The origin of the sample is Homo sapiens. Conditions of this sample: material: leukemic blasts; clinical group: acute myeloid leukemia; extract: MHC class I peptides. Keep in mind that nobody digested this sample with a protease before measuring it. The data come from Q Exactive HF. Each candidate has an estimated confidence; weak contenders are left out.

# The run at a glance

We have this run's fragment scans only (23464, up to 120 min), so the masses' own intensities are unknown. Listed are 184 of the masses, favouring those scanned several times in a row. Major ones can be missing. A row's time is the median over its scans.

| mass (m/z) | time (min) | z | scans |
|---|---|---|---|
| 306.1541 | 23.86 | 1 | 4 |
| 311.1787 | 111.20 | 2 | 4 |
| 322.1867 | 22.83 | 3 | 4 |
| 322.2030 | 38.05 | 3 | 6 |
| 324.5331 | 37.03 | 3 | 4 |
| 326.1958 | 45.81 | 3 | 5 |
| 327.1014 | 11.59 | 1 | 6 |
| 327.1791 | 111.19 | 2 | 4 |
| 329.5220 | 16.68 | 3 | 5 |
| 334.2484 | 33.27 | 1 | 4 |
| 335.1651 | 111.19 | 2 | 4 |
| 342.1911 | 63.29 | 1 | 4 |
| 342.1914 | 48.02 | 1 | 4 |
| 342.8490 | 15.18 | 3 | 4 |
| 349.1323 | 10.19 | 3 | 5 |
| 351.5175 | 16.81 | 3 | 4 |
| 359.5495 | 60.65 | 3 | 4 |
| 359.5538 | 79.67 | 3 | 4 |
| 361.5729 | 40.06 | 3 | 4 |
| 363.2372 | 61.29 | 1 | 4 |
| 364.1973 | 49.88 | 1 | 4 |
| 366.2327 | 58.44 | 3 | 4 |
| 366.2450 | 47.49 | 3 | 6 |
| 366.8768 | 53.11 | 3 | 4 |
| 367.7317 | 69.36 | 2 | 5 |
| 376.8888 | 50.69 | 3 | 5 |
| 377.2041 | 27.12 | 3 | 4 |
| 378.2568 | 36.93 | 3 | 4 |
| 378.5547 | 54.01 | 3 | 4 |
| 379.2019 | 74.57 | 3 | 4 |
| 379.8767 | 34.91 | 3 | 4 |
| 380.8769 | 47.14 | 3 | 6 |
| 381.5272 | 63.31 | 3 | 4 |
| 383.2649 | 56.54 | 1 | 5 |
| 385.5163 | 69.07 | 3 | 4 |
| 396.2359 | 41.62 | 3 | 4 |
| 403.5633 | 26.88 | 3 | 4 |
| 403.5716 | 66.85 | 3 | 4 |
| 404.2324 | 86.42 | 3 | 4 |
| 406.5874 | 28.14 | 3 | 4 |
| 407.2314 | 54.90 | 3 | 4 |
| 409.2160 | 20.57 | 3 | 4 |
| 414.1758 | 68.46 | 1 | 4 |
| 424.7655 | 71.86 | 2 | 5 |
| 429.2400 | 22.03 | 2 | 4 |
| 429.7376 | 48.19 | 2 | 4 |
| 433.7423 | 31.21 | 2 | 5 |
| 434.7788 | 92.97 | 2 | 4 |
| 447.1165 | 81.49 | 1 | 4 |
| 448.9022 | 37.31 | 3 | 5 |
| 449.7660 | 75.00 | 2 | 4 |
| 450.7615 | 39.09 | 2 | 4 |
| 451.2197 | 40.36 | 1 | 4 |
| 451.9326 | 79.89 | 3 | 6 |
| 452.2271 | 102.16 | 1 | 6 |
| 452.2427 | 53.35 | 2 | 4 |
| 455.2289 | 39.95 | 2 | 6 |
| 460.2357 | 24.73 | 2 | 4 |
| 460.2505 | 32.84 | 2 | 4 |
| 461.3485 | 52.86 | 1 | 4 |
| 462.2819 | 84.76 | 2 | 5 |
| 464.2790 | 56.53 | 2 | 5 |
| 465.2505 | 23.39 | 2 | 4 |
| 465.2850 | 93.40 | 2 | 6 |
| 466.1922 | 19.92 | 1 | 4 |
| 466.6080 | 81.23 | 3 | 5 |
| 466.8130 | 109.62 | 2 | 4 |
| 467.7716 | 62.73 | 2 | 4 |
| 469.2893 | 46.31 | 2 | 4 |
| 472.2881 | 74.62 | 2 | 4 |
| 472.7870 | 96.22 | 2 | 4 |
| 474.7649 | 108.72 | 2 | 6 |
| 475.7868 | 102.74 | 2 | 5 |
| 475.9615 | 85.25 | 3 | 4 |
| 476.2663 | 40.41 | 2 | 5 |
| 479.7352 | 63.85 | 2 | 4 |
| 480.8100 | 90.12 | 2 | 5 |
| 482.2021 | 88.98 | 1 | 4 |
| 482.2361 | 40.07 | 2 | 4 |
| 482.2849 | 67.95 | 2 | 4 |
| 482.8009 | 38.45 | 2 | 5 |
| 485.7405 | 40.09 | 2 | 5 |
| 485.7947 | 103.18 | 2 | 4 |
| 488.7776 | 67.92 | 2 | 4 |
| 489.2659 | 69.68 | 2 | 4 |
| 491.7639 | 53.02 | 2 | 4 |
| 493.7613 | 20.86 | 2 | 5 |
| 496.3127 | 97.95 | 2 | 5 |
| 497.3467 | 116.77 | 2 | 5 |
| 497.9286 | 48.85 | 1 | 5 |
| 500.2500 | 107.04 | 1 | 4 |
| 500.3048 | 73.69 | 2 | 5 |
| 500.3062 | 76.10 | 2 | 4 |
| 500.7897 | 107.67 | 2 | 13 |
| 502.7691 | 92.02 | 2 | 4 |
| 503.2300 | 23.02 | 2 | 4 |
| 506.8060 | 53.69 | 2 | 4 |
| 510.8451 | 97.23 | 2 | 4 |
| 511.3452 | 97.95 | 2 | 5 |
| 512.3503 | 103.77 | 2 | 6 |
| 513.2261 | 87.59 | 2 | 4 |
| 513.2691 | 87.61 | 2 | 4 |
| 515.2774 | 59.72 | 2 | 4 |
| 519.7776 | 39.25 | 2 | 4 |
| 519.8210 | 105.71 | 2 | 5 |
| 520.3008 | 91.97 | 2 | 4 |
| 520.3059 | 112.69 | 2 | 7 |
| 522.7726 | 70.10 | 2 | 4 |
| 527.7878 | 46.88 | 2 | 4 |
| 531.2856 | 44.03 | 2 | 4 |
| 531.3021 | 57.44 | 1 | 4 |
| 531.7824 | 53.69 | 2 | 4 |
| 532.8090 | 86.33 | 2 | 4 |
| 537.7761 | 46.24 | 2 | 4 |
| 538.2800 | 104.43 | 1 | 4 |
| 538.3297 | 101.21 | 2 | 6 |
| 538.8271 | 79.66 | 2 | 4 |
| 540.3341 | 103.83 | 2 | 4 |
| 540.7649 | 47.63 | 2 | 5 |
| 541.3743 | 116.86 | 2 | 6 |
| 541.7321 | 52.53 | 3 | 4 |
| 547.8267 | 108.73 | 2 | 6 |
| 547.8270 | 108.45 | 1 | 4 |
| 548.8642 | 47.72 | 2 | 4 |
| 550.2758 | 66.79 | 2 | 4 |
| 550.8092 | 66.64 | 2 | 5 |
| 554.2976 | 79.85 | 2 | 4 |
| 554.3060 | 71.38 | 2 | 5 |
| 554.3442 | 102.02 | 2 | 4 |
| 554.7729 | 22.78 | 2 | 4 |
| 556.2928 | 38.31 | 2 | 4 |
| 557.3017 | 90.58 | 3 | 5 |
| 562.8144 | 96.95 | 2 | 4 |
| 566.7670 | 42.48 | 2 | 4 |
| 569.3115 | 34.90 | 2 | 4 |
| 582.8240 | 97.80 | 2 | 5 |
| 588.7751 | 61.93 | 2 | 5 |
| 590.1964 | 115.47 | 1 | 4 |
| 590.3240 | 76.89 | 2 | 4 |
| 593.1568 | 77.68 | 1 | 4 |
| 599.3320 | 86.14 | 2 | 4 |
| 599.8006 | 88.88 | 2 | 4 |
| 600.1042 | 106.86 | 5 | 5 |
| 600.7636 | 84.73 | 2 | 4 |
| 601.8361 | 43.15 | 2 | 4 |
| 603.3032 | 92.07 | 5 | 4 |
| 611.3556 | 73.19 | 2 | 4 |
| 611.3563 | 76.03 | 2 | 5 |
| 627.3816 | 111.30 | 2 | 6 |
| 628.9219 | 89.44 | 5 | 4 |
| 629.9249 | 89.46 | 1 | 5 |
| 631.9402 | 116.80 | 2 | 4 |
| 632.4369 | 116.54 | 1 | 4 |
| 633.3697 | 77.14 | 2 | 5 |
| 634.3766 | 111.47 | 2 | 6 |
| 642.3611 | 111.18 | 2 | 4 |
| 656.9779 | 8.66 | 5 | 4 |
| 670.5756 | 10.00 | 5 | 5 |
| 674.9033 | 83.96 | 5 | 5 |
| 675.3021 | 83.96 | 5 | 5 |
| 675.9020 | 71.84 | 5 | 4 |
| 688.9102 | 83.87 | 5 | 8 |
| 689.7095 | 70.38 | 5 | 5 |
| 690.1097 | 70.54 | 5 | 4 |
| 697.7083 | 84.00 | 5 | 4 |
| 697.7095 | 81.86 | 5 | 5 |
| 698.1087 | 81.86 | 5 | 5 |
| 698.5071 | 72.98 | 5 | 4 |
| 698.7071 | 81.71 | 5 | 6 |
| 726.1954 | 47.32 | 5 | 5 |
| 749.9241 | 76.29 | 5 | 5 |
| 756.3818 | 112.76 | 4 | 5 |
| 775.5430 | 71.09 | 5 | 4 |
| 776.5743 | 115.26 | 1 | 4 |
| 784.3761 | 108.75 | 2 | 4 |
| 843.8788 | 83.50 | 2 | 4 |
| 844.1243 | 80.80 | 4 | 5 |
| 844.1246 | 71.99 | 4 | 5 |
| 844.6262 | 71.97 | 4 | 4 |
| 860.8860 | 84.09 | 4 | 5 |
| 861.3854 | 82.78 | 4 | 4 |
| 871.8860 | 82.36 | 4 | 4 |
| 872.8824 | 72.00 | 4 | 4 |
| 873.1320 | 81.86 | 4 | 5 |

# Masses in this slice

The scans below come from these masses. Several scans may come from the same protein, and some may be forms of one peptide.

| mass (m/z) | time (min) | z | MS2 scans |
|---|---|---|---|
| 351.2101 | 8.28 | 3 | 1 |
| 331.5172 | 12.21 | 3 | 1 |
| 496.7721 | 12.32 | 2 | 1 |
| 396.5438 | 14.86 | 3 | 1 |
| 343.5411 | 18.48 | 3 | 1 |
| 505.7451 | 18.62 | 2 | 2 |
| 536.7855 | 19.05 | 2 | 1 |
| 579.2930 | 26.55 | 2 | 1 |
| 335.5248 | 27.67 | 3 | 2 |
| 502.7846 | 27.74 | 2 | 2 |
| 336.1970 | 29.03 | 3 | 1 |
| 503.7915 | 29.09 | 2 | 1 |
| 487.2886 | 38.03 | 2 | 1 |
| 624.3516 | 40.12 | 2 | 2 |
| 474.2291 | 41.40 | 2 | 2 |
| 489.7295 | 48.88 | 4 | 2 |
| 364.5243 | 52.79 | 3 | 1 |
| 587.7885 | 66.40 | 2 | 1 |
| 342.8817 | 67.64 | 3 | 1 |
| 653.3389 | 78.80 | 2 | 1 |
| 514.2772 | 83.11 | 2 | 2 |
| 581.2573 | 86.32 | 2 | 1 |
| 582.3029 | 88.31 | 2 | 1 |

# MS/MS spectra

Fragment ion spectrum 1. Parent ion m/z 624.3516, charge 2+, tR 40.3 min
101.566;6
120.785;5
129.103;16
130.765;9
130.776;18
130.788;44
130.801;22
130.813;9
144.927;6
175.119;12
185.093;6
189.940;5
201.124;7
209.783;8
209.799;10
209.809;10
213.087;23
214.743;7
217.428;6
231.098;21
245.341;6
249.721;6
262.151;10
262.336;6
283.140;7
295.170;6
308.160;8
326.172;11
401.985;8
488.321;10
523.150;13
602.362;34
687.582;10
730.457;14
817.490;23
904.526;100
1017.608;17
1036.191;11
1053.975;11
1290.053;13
Possible identities:
  ETISSKNIISR | 99%
Labelled peaks:
- y1, 175.119
- internal IS, 201.124
- b2-H2O, 213.087
- b2, 231.098
- y2, 262.151
- b3-H2O, 326.172
- y4, 488.321
- y5, 602.362
- y6, 730.457
- y7, 817.490
- y8, 904.526
- y9, 1017.608

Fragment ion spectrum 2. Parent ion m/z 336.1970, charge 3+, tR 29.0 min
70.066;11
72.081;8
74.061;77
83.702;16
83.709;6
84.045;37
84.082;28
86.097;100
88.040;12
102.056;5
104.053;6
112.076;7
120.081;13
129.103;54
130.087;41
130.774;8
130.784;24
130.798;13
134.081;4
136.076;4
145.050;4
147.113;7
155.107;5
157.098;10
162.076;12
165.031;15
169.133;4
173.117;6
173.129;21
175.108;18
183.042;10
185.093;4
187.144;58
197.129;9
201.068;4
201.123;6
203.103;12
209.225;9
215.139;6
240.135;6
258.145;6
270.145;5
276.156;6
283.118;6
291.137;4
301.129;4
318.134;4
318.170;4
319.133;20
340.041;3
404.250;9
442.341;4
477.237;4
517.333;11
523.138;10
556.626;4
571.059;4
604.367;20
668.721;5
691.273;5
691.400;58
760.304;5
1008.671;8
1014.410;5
Possible identities:
  TTLSSLKEK | 99%
Labelled peaks:
- y1++, 74.061
- immonium E-H2O, 84.045
- immonium K-NH3, 84.082
- immonium L/I, 86.097
- immonium E, 102.056
- y1-H2O, 129.103
- y1-NH3, 130.087
- y1, 147.113
- internal LS-CO, 173.129
- a2, 175.108
- b2-H2O, 185.093
- internal TL-CO, 187.144
- internal TL-H2O, 197.129
- internal LS, 201.123
- b2, 203.103
- internal TL, 215.139
- y2-H2O, 258.145
- y2, 276.156
- y3, 404.250
- y4, 517.333
- y5, 604.367
- y6, 691.400

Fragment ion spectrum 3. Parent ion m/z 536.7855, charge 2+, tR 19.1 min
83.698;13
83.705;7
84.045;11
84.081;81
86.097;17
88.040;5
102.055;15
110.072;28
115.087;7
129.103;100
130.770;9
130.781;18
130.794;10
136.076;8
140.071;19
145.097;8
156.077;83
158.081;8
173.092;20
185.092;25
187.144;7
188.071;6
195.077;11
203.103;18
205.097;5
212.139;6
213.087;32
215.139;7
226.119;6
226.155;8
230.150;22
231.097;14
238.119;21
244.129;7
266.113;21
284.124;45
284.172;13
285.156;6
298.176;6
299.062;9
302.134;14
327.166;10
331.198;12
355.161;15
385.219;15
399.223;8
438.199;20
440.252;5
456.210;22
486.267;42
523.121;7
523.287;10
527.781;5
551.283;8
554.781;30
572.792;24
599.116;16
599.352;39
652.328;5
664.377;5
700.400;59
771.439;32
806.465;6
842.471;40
Possible identities:
  ETAATLTTKH | 99%
Labelled peaks:
- immonium E-H2O, 84.045
- immonium K-NH3, 84.081
- immonium L/I, 86.097
- a1, 102.055
- immonium H, 110.072
- internal TA-CO, 145.097
- y1, 156.077
- internal TA, 173.092
- internal TL-CO, 187.144
- a2, 203.103
- internal TK-H2O, 212.139
- b2-H2O, 213.087
- internal TL, 215.139
- internal TAA-H2O, 226.119
- internal TK, 230.150
- b2, 231.097
- internal TAA, 244.129
- b3-H2O, 284.124
- y2, 284.172
- b3, 302.134
- internal TTK, 331.198
- b4-H2O, 355.161
- y3, 385.219
- b5-H2O, 456.210
- y4, 486.267
- p-H2O++, 527.781
- y5, 599.352
- y6, 700.400
- y7, 771.439
- y8, 842.471

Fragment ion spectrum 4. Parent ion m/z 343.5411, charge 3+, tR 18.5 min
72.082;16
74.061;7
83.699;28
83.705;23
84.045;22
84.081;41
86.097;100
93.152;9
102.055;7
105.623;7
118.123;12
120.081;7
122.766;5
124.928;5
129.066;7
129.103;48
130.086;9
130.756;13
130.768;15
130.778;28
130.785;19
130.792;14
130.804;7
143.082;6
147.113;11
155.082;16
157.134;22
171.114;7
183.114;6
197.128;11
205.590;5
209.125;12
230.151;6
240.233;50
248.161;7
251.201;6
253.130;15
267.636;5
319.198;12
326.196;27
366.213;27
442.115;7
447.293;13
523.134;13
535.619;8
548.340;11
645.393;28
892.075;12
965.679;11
Possible identities:
  QAALPTKATK | 99%
Labelled peaks:
- y1++, 74.061
- immonium Q-NH3, 84.045
- immonium K-NH3, 84.081
- immonium L/I, 86.097
- y1-H2O, 129.103
- y1-NH3, 130.086
- y1, 147.113
- y2-H2O, 230.151
- y2, 248.161
- b3-H2O, 253.130
- y3, 319.198
- b4-H2O, 366.213
- y4, 447.293
- y5, 548.340
- y6, 645.393

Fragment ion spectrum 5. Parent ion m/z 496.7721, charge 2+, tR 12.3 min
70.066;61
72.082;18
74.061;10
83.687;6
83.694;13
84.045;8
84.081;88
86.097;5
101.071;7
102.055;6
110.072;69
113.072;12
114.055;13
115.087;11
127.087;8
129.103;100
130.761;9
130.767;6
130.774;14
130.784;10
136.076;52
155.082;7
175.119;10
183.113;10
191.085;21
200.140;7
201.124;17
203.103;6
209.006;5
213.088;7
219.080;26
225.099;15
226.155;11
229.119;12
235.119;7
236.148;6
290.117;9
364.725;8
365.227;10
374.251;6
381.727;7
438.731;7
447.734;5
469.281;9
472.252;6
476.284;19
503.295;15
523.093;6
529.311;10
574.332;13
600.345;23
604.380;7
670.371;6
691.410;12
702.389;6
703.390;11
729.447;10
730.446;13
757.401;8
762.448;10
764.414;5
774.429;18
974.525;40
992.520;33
Possible identities:
  ETASKTLSR | 90%
Labelled peaks:
- immonium T, 74.061
- immonium E-H2O, 84.045
- immonium K-NH3, 84.081
- immonium L/I, 86.097
- a1, 102.055
- y1, 175.119
- a2, 203.103
- b2-H2O, 213.088
- y7++, 381.727
- y4, 476.284
- y5, 604.380
- y6, 691.410
- y7, 762.448

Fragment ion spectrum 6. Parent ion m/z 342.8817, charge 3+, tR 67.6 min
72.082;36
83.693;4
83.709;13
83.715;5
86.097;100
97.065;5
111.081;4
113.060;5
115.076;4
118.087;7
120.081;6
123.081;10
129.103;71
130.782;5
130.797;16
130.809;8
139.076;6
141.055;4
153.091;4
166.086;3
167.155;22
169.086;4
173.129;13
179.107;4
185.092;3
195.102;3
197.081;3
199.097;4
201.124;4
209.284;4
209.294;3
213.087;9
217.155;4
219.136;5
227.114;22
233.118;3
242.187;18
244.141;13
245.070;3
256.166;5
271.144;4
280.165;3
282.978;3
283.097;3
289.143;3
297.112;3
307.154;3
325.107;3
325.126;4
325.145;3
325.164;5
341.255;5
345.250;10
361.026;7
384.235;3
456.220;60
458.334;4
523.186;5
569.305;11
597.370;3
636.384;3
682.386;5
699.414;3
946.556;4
Possible identities:
  SRPDLLKVV | 99%
Labelled peaks:
- immonium V, 72.082
- immonium L/I, 86.097
- y1, 118.087
- y3++, 173.129
- internal PD-CO, 185.092
- internal PD, 213.087
- y2, 217.155
- b2-NH3, 227.114
- internal LK, 242.187
- b2, 244.141
- internal LKV, 341.255
- y3, 345.250
- b4, 456.220
- y4, 458.334
- b5, 569.305
- b6, 682.386

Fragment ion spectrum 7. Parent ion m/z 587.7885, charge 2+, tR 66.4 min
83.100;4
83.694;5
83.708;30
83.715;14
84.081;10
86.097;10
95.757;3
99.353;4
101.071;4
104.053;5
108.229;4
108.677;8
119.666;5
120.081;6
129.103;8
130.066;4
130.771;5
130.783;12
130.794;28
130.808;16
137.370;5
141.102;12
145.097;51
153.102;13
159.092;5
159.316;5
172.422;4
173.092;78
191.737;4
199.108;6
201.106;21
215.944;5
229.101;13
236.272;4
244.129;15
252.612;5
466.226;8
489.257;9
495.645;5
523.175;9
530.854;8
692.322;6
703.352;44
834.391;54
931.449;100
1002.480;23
Possible identities:
  TAAPMDVRQW | 99%
Labelled peaks:
- immonium Q, 101.071
- immonium M, 104.053
- a2, 145.097
- immonium W, 159.092
- b2, 173.092
- internal PM-CO, 201.106
- internal PM, 229.101
- b3, 244.129
- y7++, 466.226
- y3, 489.257
- y5, 703.352
- y6, 834.391
- y7, 931.449
- y8, 1002.480

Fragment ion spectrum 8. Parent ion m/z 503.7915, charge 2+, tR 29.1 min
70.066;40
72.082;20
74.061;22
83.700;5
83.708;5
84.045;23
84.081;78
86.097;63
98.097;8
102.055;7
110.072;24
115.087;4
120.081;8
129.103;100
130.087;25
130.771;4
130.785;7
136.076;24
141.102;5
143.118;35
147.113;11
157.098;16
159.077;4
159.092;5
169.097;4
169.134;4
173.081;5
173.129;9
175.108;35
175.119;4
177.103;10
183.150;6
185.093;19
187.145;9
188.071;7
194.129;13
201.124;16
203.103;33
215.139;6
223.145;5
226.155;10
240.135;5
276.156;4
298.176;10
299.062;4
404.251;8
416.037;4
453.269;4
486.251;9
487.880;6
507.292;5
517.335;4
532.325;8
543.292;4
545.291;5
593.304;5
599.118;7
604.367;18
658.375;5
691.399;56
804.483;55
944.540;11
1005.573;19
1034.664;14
The same neutral mass as scan 2, in a different charge state and at about the same time. Recurring here: that scan's b2, y1, y2, y3, y4, y5 and y6.
Possible identities:
  TTLSSLKEK | 99%
Labelled peaks:
- a1, 74.061
- immonium E-H2O, 84.045
- immonium K-NH3, 84.081
- immonium L/I, 86.097
- immonium E, 102.055
- y1-H2O, 129.103
- y1-NH3, 130.087
- y1, 147.113
- a2, 175.108
- b2-H2O, 185.093
- b2, 203.103
- y2, 276.156
- b3-H2O, 298.176
- y3, 404.251
- y8++, 453.269
- y4, 517.335
- y5, 604.367
- y6, 691.399
- y7, 804.483

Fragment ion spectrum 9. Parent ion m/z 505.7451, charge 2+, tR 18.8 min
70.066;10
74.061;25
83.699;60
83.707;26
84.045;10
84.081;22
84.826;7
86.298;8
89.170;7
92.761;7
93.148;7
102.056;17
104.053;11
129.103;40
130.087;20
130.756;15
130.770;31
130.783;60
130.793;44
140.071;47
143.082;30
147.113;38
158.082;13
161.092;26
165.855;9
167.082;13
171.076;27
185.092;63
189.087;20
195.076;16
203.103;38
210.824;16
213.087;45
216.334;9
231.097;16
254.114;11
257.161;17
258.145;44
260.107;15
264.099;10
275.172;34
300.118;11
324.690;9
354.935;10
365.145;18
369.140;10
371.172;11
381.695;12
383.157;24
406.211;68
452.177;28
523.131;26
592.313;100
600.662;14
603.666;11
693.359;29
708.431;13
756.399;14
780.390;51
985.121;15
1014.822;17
Possible identities:
  ETSTSVMQK | 99%
Labelled peaks:
- immonium T, 74.061
- immonium E-H2O, 84.045
- immonium K-NH3, 84.081
- a1, 102.056
- immonium M, 104.053
- y1-H2O, 129.103
- y1-NH3, 130.087
- y1, 147.113
- a2, 203.103
- b2-H2O, 213.087
- b2, 231.097
- y2-H2O, 257.161
- y2-NH3, 258.145
- y2, 275.172
- b3-H2O, 300.118
- y7-H2O++, 381.695
- y3, 406.211
- y5, 592.313
- y6, 693.359
- y7, 780.390

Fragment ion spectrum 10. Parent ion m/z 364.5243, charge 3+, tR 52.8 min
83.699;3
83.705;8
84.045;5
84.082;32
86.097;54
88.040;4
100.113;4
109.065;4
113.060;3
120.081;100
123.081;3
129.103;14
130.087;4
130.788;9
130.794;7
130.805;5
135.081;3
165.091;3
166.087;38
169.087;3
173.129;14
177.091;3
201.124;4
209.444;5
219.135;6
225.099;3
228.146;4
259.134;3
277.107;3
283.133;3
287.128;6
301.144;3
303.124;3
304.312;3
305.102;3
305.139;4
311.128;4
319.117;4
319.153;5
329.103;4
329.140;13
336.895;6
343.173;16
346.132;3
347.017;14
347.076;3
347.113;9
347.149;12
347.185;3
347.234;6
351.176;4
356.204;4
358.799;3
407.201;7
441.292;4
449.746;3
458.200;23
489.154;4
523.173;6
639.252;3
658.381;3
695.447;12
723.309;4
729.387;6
Possible identities:
  RADDARQLF | 95%
Labelled peaks:
- immonium Q-NH3, 84.045
- immonium L/I, 86.097
- immonium D, 88.040
- immonium F, 120.081
- y1, 166.087
- b2, 228.146
- b3, 343.173
- internal ARQ, 356.204
- b7++, 407.201
- b4, 458.200

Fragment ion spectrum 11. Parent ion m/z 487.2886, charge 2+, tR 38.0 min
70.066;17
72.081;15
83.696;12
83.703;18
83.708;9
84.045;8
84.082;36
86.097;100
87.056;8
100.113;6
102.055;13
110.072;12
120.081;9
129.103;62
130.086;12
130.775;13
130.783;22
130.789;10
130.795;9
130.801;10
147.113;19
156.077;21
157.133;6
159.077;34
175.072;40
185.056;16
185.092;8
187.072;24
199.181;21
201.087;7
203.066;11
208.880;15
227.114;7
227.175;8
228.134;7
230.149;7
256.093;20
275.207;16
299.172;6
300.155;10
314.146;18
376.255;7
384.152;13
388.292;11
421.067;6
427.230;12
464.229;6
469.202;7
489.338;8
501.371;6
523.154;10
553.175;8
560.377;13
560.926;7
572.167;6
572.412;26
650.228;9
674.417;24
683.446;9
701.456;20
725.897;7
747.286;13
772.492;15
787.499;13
Possible identities:
  DALNAITKK | 99%
Labelled peaks:
- immonium K-NH3, 84.082
- immonium L/I, 86.097
- immonium N, 87.056
- y1-H2O, 129.103
- y1-NH3, 130.086
- y1, 147.113
- a2, 159.077
- b2, 187.072
- y2, 275.207
- internal ALN, 299.172
- b3, 300.155
- y3, 376.255
- y4, 489.338
- y5, 560.377
- y6, 674.417
- y7, 787.499
Apparently also in the isolation window: DSAEALLKK, 2+, precursor 487.78. Ions: b2 203.066, y3 388.292, y4 501.371, y5 572.412, y6 701.456, y7 772.492

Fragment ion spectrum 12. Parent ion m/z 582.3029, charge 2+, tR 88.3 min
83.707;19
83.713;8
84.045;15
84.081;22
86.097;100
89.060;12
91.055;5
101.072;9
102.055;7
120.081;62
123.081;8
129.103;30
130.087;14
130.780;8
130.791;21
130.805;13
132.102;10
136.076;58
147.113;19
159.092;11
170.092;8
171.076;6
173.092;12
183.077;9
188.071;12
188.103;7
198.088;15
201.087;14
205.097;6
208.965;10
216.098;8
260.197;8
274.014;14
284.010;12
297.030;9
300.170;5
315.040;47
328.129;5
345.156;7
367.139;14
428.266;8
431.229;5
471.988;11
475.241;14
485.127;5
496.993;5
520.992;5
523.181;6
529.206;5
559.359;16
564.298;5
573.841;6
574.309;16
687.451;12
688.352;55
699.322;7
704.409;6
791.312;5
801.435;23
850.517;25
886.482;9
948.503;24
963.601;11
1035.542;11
Possible identities:
  QSFLNVRNW | 99%
Labelled peaks:
- immonium Q-NH3, 84.045
- immonium L/I, 86.097
- a1, 101.072
- immonium F, 120.081
- immonium W, 159.092
- a2, 188.103
- b2-H2O, 198.088
- y1, 205.097
- b2, 216.098
- b3-H2O, 345.156
- y3, 475.241
- y4, 574.309
- y5, 688.352
- y6, 801.435
- y7, 948.503
- y8, 1035.542
Apparently also in the isolation window: EALYKWLLK, 2+, precursor 582.35. Ions: y1 147.113, b2 201.087, y2 260.197, y4 559.359, y5 687.451, y6 850.517, y7 963.601

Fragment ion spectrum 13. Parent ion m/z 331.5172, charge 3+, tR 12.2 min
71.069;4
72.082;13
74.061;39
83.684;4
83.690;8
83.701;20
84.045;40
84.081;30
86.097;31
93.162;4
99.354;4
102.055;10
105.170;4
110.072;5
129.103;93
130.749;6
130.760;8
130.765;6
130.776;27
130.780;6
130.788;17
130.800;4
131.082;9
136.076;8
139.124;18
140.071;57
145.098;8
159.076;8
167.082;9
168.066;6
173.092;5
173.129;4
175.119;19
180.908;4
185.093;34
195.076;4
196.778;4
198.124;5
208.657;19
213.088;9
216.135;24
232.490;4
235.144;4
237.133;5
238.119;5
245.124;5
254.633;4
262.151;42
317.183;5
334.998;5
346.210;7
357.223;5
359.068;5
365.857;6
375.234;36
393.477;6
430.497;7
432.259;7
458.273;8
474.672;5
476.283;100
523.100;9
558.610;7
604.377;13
Same neutral mass as scan 5, at another charge and at about the same time. The peaks in common include that scan's y1, y4 and y5.
Possible identities:
  ETASKTLSR | 99%
Labelled peaks:
- immonium T, 74.061
- immonium E-H2O, 84.045
- immonium K-NH3, 84.081
- immonium L/I, 86.097
- a1, 102.055
- y1, 175.119
- b2-H2O, 213.088
- y2-NH3, 245.124
- y2, 262.151
- internal SKT, 317.183
- y6++, 346.210
- y3-H2O, 357.223
- y3, 375.234
- y8++, 432.259
- y4-H2O, 458.273
- y4, 476.283
- y5, 604.377

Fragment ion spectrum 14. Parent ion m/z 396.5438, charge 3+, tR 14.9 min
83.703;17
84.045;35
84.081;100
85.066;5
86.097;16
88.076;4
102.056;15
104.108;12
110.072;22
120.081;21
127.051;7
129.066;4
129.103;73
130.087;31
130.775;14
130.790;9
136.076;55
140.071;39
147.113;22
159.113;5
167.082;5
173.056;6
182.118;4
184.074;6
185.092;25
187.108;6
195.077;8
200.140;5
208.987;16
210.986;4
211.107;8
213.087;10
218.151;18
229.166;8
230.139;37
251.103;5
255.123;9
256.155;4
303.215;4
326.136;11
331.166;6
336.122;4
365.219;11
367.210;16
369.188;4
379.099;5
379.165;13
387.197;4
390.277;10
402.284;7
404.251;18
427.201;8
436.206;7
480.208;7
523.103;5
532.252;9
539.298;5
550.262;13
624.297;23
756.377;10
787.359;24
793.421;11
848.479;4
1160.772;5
Possible identities:
  ETRYPHSVAK | 99%
Labelled peaks:
- immonium E-H2O, 84.045
- immonium K-NH3, 84.081
- a1, 102.056
- immonium H, 110.072
- y1-H2O, 129.103
- y1-NH3, 130.087
- immonium Y, 136.076
- y1, 147.113
- y3++, 159.113
- y2-H2O, 200.140
- b2-H2O, 213.087
- y2, 218.151
- b3-H2O, 369.188
- b3, 387.197
- y4, 404.251
- b7-H2O++, 427.201
- b7++, 436.206
- b4-H2O, 532.252
- b4, 550.262

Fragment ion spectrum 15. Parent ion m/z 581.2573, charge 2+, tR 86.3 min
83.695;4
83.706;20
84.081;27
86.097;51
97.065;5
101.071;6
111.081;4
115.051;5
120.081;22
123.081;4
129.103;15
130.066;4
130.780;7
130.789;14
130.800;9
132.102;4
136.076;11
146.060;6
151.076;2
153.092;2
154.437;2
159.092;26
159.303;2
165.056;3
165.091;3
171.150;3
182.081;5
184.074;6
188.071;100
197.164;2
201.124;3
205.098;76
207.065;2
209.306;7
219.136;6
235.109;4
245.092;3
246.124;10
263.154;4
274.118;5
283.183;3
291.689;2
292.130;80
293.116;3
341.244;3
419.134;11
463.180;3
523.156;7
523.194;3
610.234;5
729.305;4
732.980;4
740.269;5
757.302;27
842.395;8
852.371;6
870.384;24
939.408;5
Possible identities: none found

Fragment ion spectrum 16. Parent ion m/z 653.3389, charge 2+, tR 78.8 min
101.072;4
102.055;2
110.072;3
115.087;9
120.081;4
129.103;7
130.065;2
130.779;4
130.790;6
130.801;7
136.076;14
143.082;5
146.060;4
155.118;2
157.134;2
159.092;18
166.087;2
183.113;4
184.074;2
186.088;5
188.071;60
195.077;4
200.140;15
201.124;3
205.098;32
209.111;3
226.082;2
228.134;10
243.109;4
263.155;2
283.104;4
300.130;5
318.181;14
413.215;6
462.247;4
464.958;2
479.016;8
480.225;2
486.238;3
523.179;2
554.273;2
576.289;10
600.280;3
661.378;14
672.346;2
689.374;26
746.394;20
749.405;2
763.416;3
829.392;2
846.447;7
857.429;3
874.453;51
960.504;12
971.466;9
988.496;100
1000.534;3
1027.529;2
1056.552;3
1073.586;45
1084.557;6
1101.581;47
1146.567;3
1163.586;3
Possible identities:
  AAYRNLGQNLW | 99%
Labelled peaks:
- immonium Q, 101.072
- a2, 115.087
- immonium Y, 136.076
- b2, 143.082
- immonium W, 159.092
- internal GQ, 186.088
- internal NL-CO, 200.140
- y1, 205.098
- internal NL, 228.134
- internal QN, 243.109
- internal GQN, 300.130
- y2, 318.181
- internal NLGQ, 413.215
- b4, 462.247
- b9-NH3++, 486.238
- b5, 576.289
- y5-NH3, 600.280
- a6, 661.378
- b6-NH3, 672.346
- b6, 689.374
- b7, 746.394
- b8-NH3, 857.429
- b8, 874.453
- a9, 960.504
- b9-NH3, 971.466
- b9, 988.496
- y8, 1000.534
- a10, 1073.586
- b10-NH3, 1084.557
- b10, 1101.581
- y9-NH3, 1146.567
- y9, 1163.586

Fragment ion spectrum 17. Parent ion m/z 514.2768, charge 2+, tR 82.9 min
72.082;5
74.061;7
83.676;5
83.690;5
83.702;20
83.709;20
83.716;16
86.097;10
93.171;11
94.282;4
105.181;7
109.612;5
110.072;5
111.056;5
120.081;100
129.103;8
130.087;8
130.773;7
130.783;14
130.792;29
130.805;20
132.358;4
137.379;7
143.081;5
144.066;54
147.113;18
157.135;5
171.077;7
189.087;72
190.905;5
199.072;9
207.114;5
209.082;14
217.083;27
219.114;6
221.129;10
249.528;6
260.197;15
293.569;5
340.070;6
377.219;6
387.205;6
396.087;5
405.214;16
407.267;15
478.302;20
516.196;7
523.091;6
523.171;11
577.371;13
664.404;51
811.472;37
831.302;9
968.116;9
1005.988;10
Possible identities:
  DTFSVAFIK | 99%
Labelled peaks:
- immonium V, 72.082
- immonium T, 74.061
- immonium L/I, 86.097
- immonium F, 120.081
- y1-H2O, 129.103
- y1-NH3, 130.087
- y1, 147.113
- a2, 189.087
- b2-H2O, 199.072
- b2, 217.083
- internal AF, 219.114
- y2, 260.197
- internal FSVA, 405.214
- y3, 407.267
- y4, 478.302
- y5, 577.371
- y6, 664.404
- y7, 811.472

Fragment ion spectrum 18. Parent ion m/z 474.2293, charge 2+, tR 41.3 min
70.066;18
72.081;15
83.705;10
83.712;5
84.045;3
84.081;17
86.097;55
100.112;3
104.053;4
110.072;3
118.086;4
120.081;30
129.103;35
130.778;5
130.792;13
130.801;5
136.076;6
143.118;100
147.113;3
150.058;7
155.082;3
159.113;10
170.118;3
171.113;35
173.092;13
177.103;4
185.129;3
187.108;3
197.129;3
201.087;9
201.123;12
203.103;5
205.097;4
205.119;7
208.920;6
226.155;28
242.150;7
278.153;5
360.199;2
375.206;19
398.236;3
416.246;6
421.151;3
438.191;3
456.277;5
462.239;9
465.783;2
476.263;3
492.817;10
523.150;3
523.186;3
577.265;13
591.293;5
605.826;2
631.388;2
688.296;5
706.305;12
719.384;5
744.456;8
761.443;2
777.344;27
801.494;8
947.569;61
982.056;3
Possible identities:
  GLAEDSPKM | 99%
Labelled peaks:
- immonium P, 70.066
- immonium E-H2O, 84.045
- immonium K-NH3, 84.081
- immonium L/I, 86.097
- immonium M, 104.053
- a2, 143.118
- y1, 150.058
- b2, 171.113
- internal AE-CO, 173.092
- internal LA, 185.129
- internal AE, 201.087
- internal PK, 226.155
- b3, 242.150
- y2, 278.153
- y3, 375.206
- y4, 462.239
- y5, 577.265
- y6-H2O, 688.296
- y6, 706.305
- y7, 777.344

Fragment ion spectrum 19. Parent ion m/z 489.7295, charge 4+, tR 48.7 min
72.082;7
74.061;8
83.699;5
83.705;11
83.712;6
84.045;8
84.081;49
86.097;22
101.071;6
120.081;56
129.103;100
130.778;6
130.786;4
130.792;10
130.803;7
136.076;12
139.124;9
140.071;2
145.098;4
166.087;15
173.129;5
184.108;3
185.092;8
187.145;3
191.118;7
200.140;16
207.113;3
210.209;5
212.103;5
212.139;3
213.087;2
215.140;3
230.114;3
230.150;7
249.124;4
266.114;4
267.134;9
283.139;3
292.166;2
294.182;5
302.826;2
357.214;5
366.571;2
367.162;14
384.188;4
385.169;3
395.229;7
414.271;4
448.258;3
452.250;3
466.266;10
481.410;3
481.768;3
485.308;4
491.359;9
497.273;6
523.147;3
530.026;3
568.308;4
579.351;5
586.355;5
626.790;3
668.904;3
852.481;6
Possible identities: unassigned

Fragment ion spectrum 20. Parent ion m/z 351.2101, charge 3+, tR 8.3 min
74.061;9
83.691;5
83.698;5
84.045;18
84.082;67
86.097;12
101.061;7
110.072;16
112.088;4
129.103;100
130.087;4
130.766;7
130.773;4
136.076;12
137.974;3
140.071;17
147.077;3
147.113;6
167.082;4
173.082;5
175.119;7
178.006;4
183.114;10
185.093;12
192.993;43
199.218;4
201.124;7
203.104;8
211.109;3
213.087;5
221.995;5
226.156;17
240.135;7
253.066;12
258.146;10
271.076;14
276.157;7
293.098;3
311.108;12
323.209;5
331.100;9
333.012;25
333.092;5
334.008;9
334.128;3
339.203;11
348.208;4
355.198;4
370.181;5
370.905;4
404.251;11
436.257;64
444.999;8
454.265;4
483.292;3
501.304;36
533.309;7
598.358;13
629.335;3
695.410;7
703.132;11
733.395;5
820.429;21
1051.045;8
Possible identities:
  EVKPPPKEK | 99%
Labelled peaks:
- y1++, 74.061
- immonium E-H2O, 84.045
- immonium K-NH3, 84.082
- y1-H2O, 129.103
- y1-NH3, 130.087
- y1, 147.113
- a2, 201.124
- b2-H2O, 211.109
- y2-H2O, 258.146
- y2, 276.157
- internal KPP, 323.209
- b3-H2O, 339.203
- y6++, 348.208
- internal PKE, 355.198
- y3, 404.251
- b4-H2O, 436.257
- b4, 454.265
- y4-H2O, 483.292
- y4, 501.304
- b5-H2O, 533.309
- y5, 598.358
- y6, 695.410

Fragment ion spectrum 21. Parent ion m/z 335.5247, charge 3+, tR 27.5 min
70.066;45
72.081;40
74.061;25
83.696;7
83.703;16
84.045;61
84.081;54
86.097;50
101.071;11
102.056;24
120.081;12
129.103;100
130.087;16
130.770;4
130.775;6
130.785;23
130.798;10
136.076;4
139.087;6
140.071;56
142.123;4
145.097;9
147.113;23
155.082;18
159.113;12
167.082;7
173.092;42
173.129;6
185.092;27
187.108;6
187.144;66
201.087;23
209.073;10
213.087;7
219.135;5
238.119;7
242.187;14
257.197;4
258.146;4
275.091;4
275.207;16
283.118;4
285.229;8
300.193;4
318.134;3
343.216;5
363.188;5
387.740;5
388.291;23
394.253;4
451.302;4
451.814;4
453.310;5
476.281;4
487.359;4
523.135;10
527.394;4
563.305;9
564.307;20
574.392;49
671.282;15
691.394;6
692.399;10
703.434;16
Possible identities:
  ETAESVLKK | 95%
Labelled peaks:
- immonium V, 72.081
- y1++, 74.061
- immonium E-H2O, 84.045
- immonium K-NH3, 84.081
- immonium L/I, 86.097
- a1, 102.056
- y1-H2O, 129.103
- y1-NH3, 130.087
- y1, 147.113
- b2-H2O, 213.087
- y2-H2O, 257.197
- y2, 275.207
- internal SVL, 300.193
- y6-H2O++, 343.216
- y7++, 387.740
- y3, 388.291
- y4, 487.359
- y5, 574.392
- y6, 703.434

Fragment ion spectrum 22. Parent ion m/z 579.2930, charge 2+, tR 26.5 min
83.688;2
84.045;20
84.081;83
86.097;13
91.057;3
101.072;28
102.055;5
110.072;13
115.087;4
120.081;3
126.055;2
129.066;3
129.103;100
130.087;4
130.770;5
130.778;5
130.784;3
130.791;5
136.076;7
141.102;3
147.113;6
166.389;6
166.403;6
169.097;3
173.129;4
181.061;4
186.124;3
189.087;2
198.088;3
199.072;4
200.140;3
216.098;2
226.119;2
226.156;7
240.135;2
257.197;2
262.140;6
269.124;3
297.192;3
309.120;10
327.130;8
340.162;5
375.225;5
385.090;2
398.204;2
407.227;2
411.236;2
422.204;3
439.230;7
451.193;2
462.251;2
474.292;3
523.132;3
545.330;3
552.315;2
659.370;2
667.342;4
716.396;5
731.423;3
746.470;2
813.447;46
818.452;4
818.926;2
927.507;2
Possible identities:
  ESQPGNAVIDK | 99%
Labelled peaks:
- immonium E-H2O, 84.045
- immonium K-NH3, 84.081
- immonium L/I, 86.097
- immonium Q, 101.072
- a1, 102.055
- y1-H2O, 129.103
- y1-NH3, 130.087
- y1, 147.113
- a2, 189.087
- b2-H2O, 199.072
- y2, 262.140
- internal PGN, 269.124
- b3-H2O, 327.130
- internal PGNA, 340.162
- y3, 375.225
- y8++, 407.227
- internal PGNAV, 439.230
- y9-H2O++, 462.251
- y4, 474.292
- y5, 545.330
- internal PGNAVI, 552.315
- y6, 659.370
- y7, 716.396
- y8, 813.447

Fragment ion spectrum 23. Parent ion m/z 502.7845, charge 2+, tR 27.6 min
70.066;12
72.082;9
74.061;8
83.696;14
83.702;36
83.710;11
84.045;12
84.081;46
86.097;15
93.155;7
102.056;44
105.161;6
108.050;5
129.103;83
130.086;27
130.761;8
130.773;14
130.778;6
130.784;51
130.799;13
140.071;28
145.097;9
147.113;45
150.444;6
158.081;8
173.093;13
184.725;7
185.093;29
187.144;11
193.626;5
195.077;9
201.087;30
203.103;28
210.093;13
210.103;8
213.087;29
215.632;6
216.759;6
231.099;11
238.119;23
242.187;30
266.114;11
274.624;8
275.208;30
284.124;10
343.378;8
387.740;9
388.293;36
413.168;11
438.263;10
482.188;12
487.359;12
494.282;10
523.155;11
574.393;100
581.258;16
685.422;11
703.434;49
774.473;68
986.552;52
Same neutral mass as scan 21, in a different charge state and at about the same time. Recurring here: that scan's y1, y2, y3, y4, y5, y6 and y7++.
Possible identities:
  ETAESVLKK | 99%
Labelled peaks:
- immonium V, 72.082
- immonium T, 74.061
- immonium E-H2O, 84.045
- immonium K-NH3, 84.081
- immonium L/I, 86.097
- a1, 102.056
- y1-H2O, 129.103
- y1-NH3, 130.086
- internal TA-CO, 145.097
- y1, 147.113
- internal TA, 173.093
- internal AE, 201.087
- a2, 203.103
- b2-H2O, 213.087
- b2, 231.099
- internal LK, 242.187
- y2, 275.208
- b3-H2O, 284.124
- y7++, 387.740
- y3, 388.293
- b4-H2O, 413.168
- y8++, 438.263
- y4, 487.359
- y5, 574.393
- y6-H2O, 685.422
- y6, 703.434
- y7, 774.473

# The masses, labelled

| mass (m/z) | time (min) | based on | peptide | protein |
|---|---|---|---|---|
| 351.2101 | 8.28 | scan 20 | EVKPPPKEK | MED12 |
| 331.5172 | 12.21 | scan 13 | ETASKTLSR | RNF213 |
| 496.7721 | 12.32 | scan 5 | ETASKTLSR | RNF213 |
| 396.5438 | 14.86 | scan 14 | ETRYPHSVAK | GUSB |
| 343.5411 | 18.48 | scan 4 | QAALPTKATK | TNRC18 |
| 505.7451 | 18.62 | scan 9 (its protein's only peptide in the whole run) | ETSTSVMQK | SMG9 (rests on one peptide) |
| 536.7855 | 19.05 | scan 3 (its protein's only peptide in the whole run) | ETAATLTTKH | RRM1 (rests on one peptide) |
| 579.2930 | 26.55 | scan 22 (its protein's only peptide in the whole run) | ESQPGNAVIDK | SDE2 (rests on one peptide) |
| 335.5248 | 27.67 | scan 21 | ETAESVLKK | HSPA4 |
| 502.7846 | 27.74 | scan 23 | ETAESVLKK | HSPA4 |
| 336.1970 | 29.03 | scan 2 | TTLSSLKEK | PLA2G4A |
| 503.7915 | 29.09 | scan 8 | TTLSSLKEK | PLA2G4A |
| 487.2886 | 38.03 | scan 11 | DALNAITKK | GCN1 |
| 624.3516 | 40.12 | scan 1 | ETISSKNIISR | SPTY2D1 |
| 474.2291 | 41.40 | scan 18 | GLAEDSPKM | RNF213 |
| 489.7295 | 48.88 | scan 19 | no label | - |
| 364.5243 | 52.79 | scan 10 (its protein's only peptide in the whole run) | RADDARQLF | GNAI1 (or a close relative) (rests on one peptide) |
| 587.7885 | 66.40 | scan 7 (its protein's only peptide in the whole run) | TAAPMDVRQW | RPA2 (rests on one peptide) |
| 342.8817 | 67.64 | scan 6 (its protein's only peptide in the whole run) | SRPDLLKVV | CDK5RAP2 (rests on one peptide) |
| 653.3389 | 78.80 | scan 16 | AAYRNLGQNLW | RCC2 |
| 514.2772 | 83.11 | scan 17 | DTFSVAFIK | ELMO1 |
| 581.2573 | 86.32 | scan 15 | no label | - |
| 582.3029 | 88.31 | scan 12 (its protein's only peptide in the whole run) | QSFLNVRNW | RAB27A (or a close relative) (rests on one peptide) |

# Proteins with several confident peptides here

- Scans 5, 13 and 18: 2 peptides of E3 ubiquitin-protein ligase RNF213 (RNF213, Q63HN8). These scans cover residues 2847-2855 and 3983-3991 of its 5207 residues.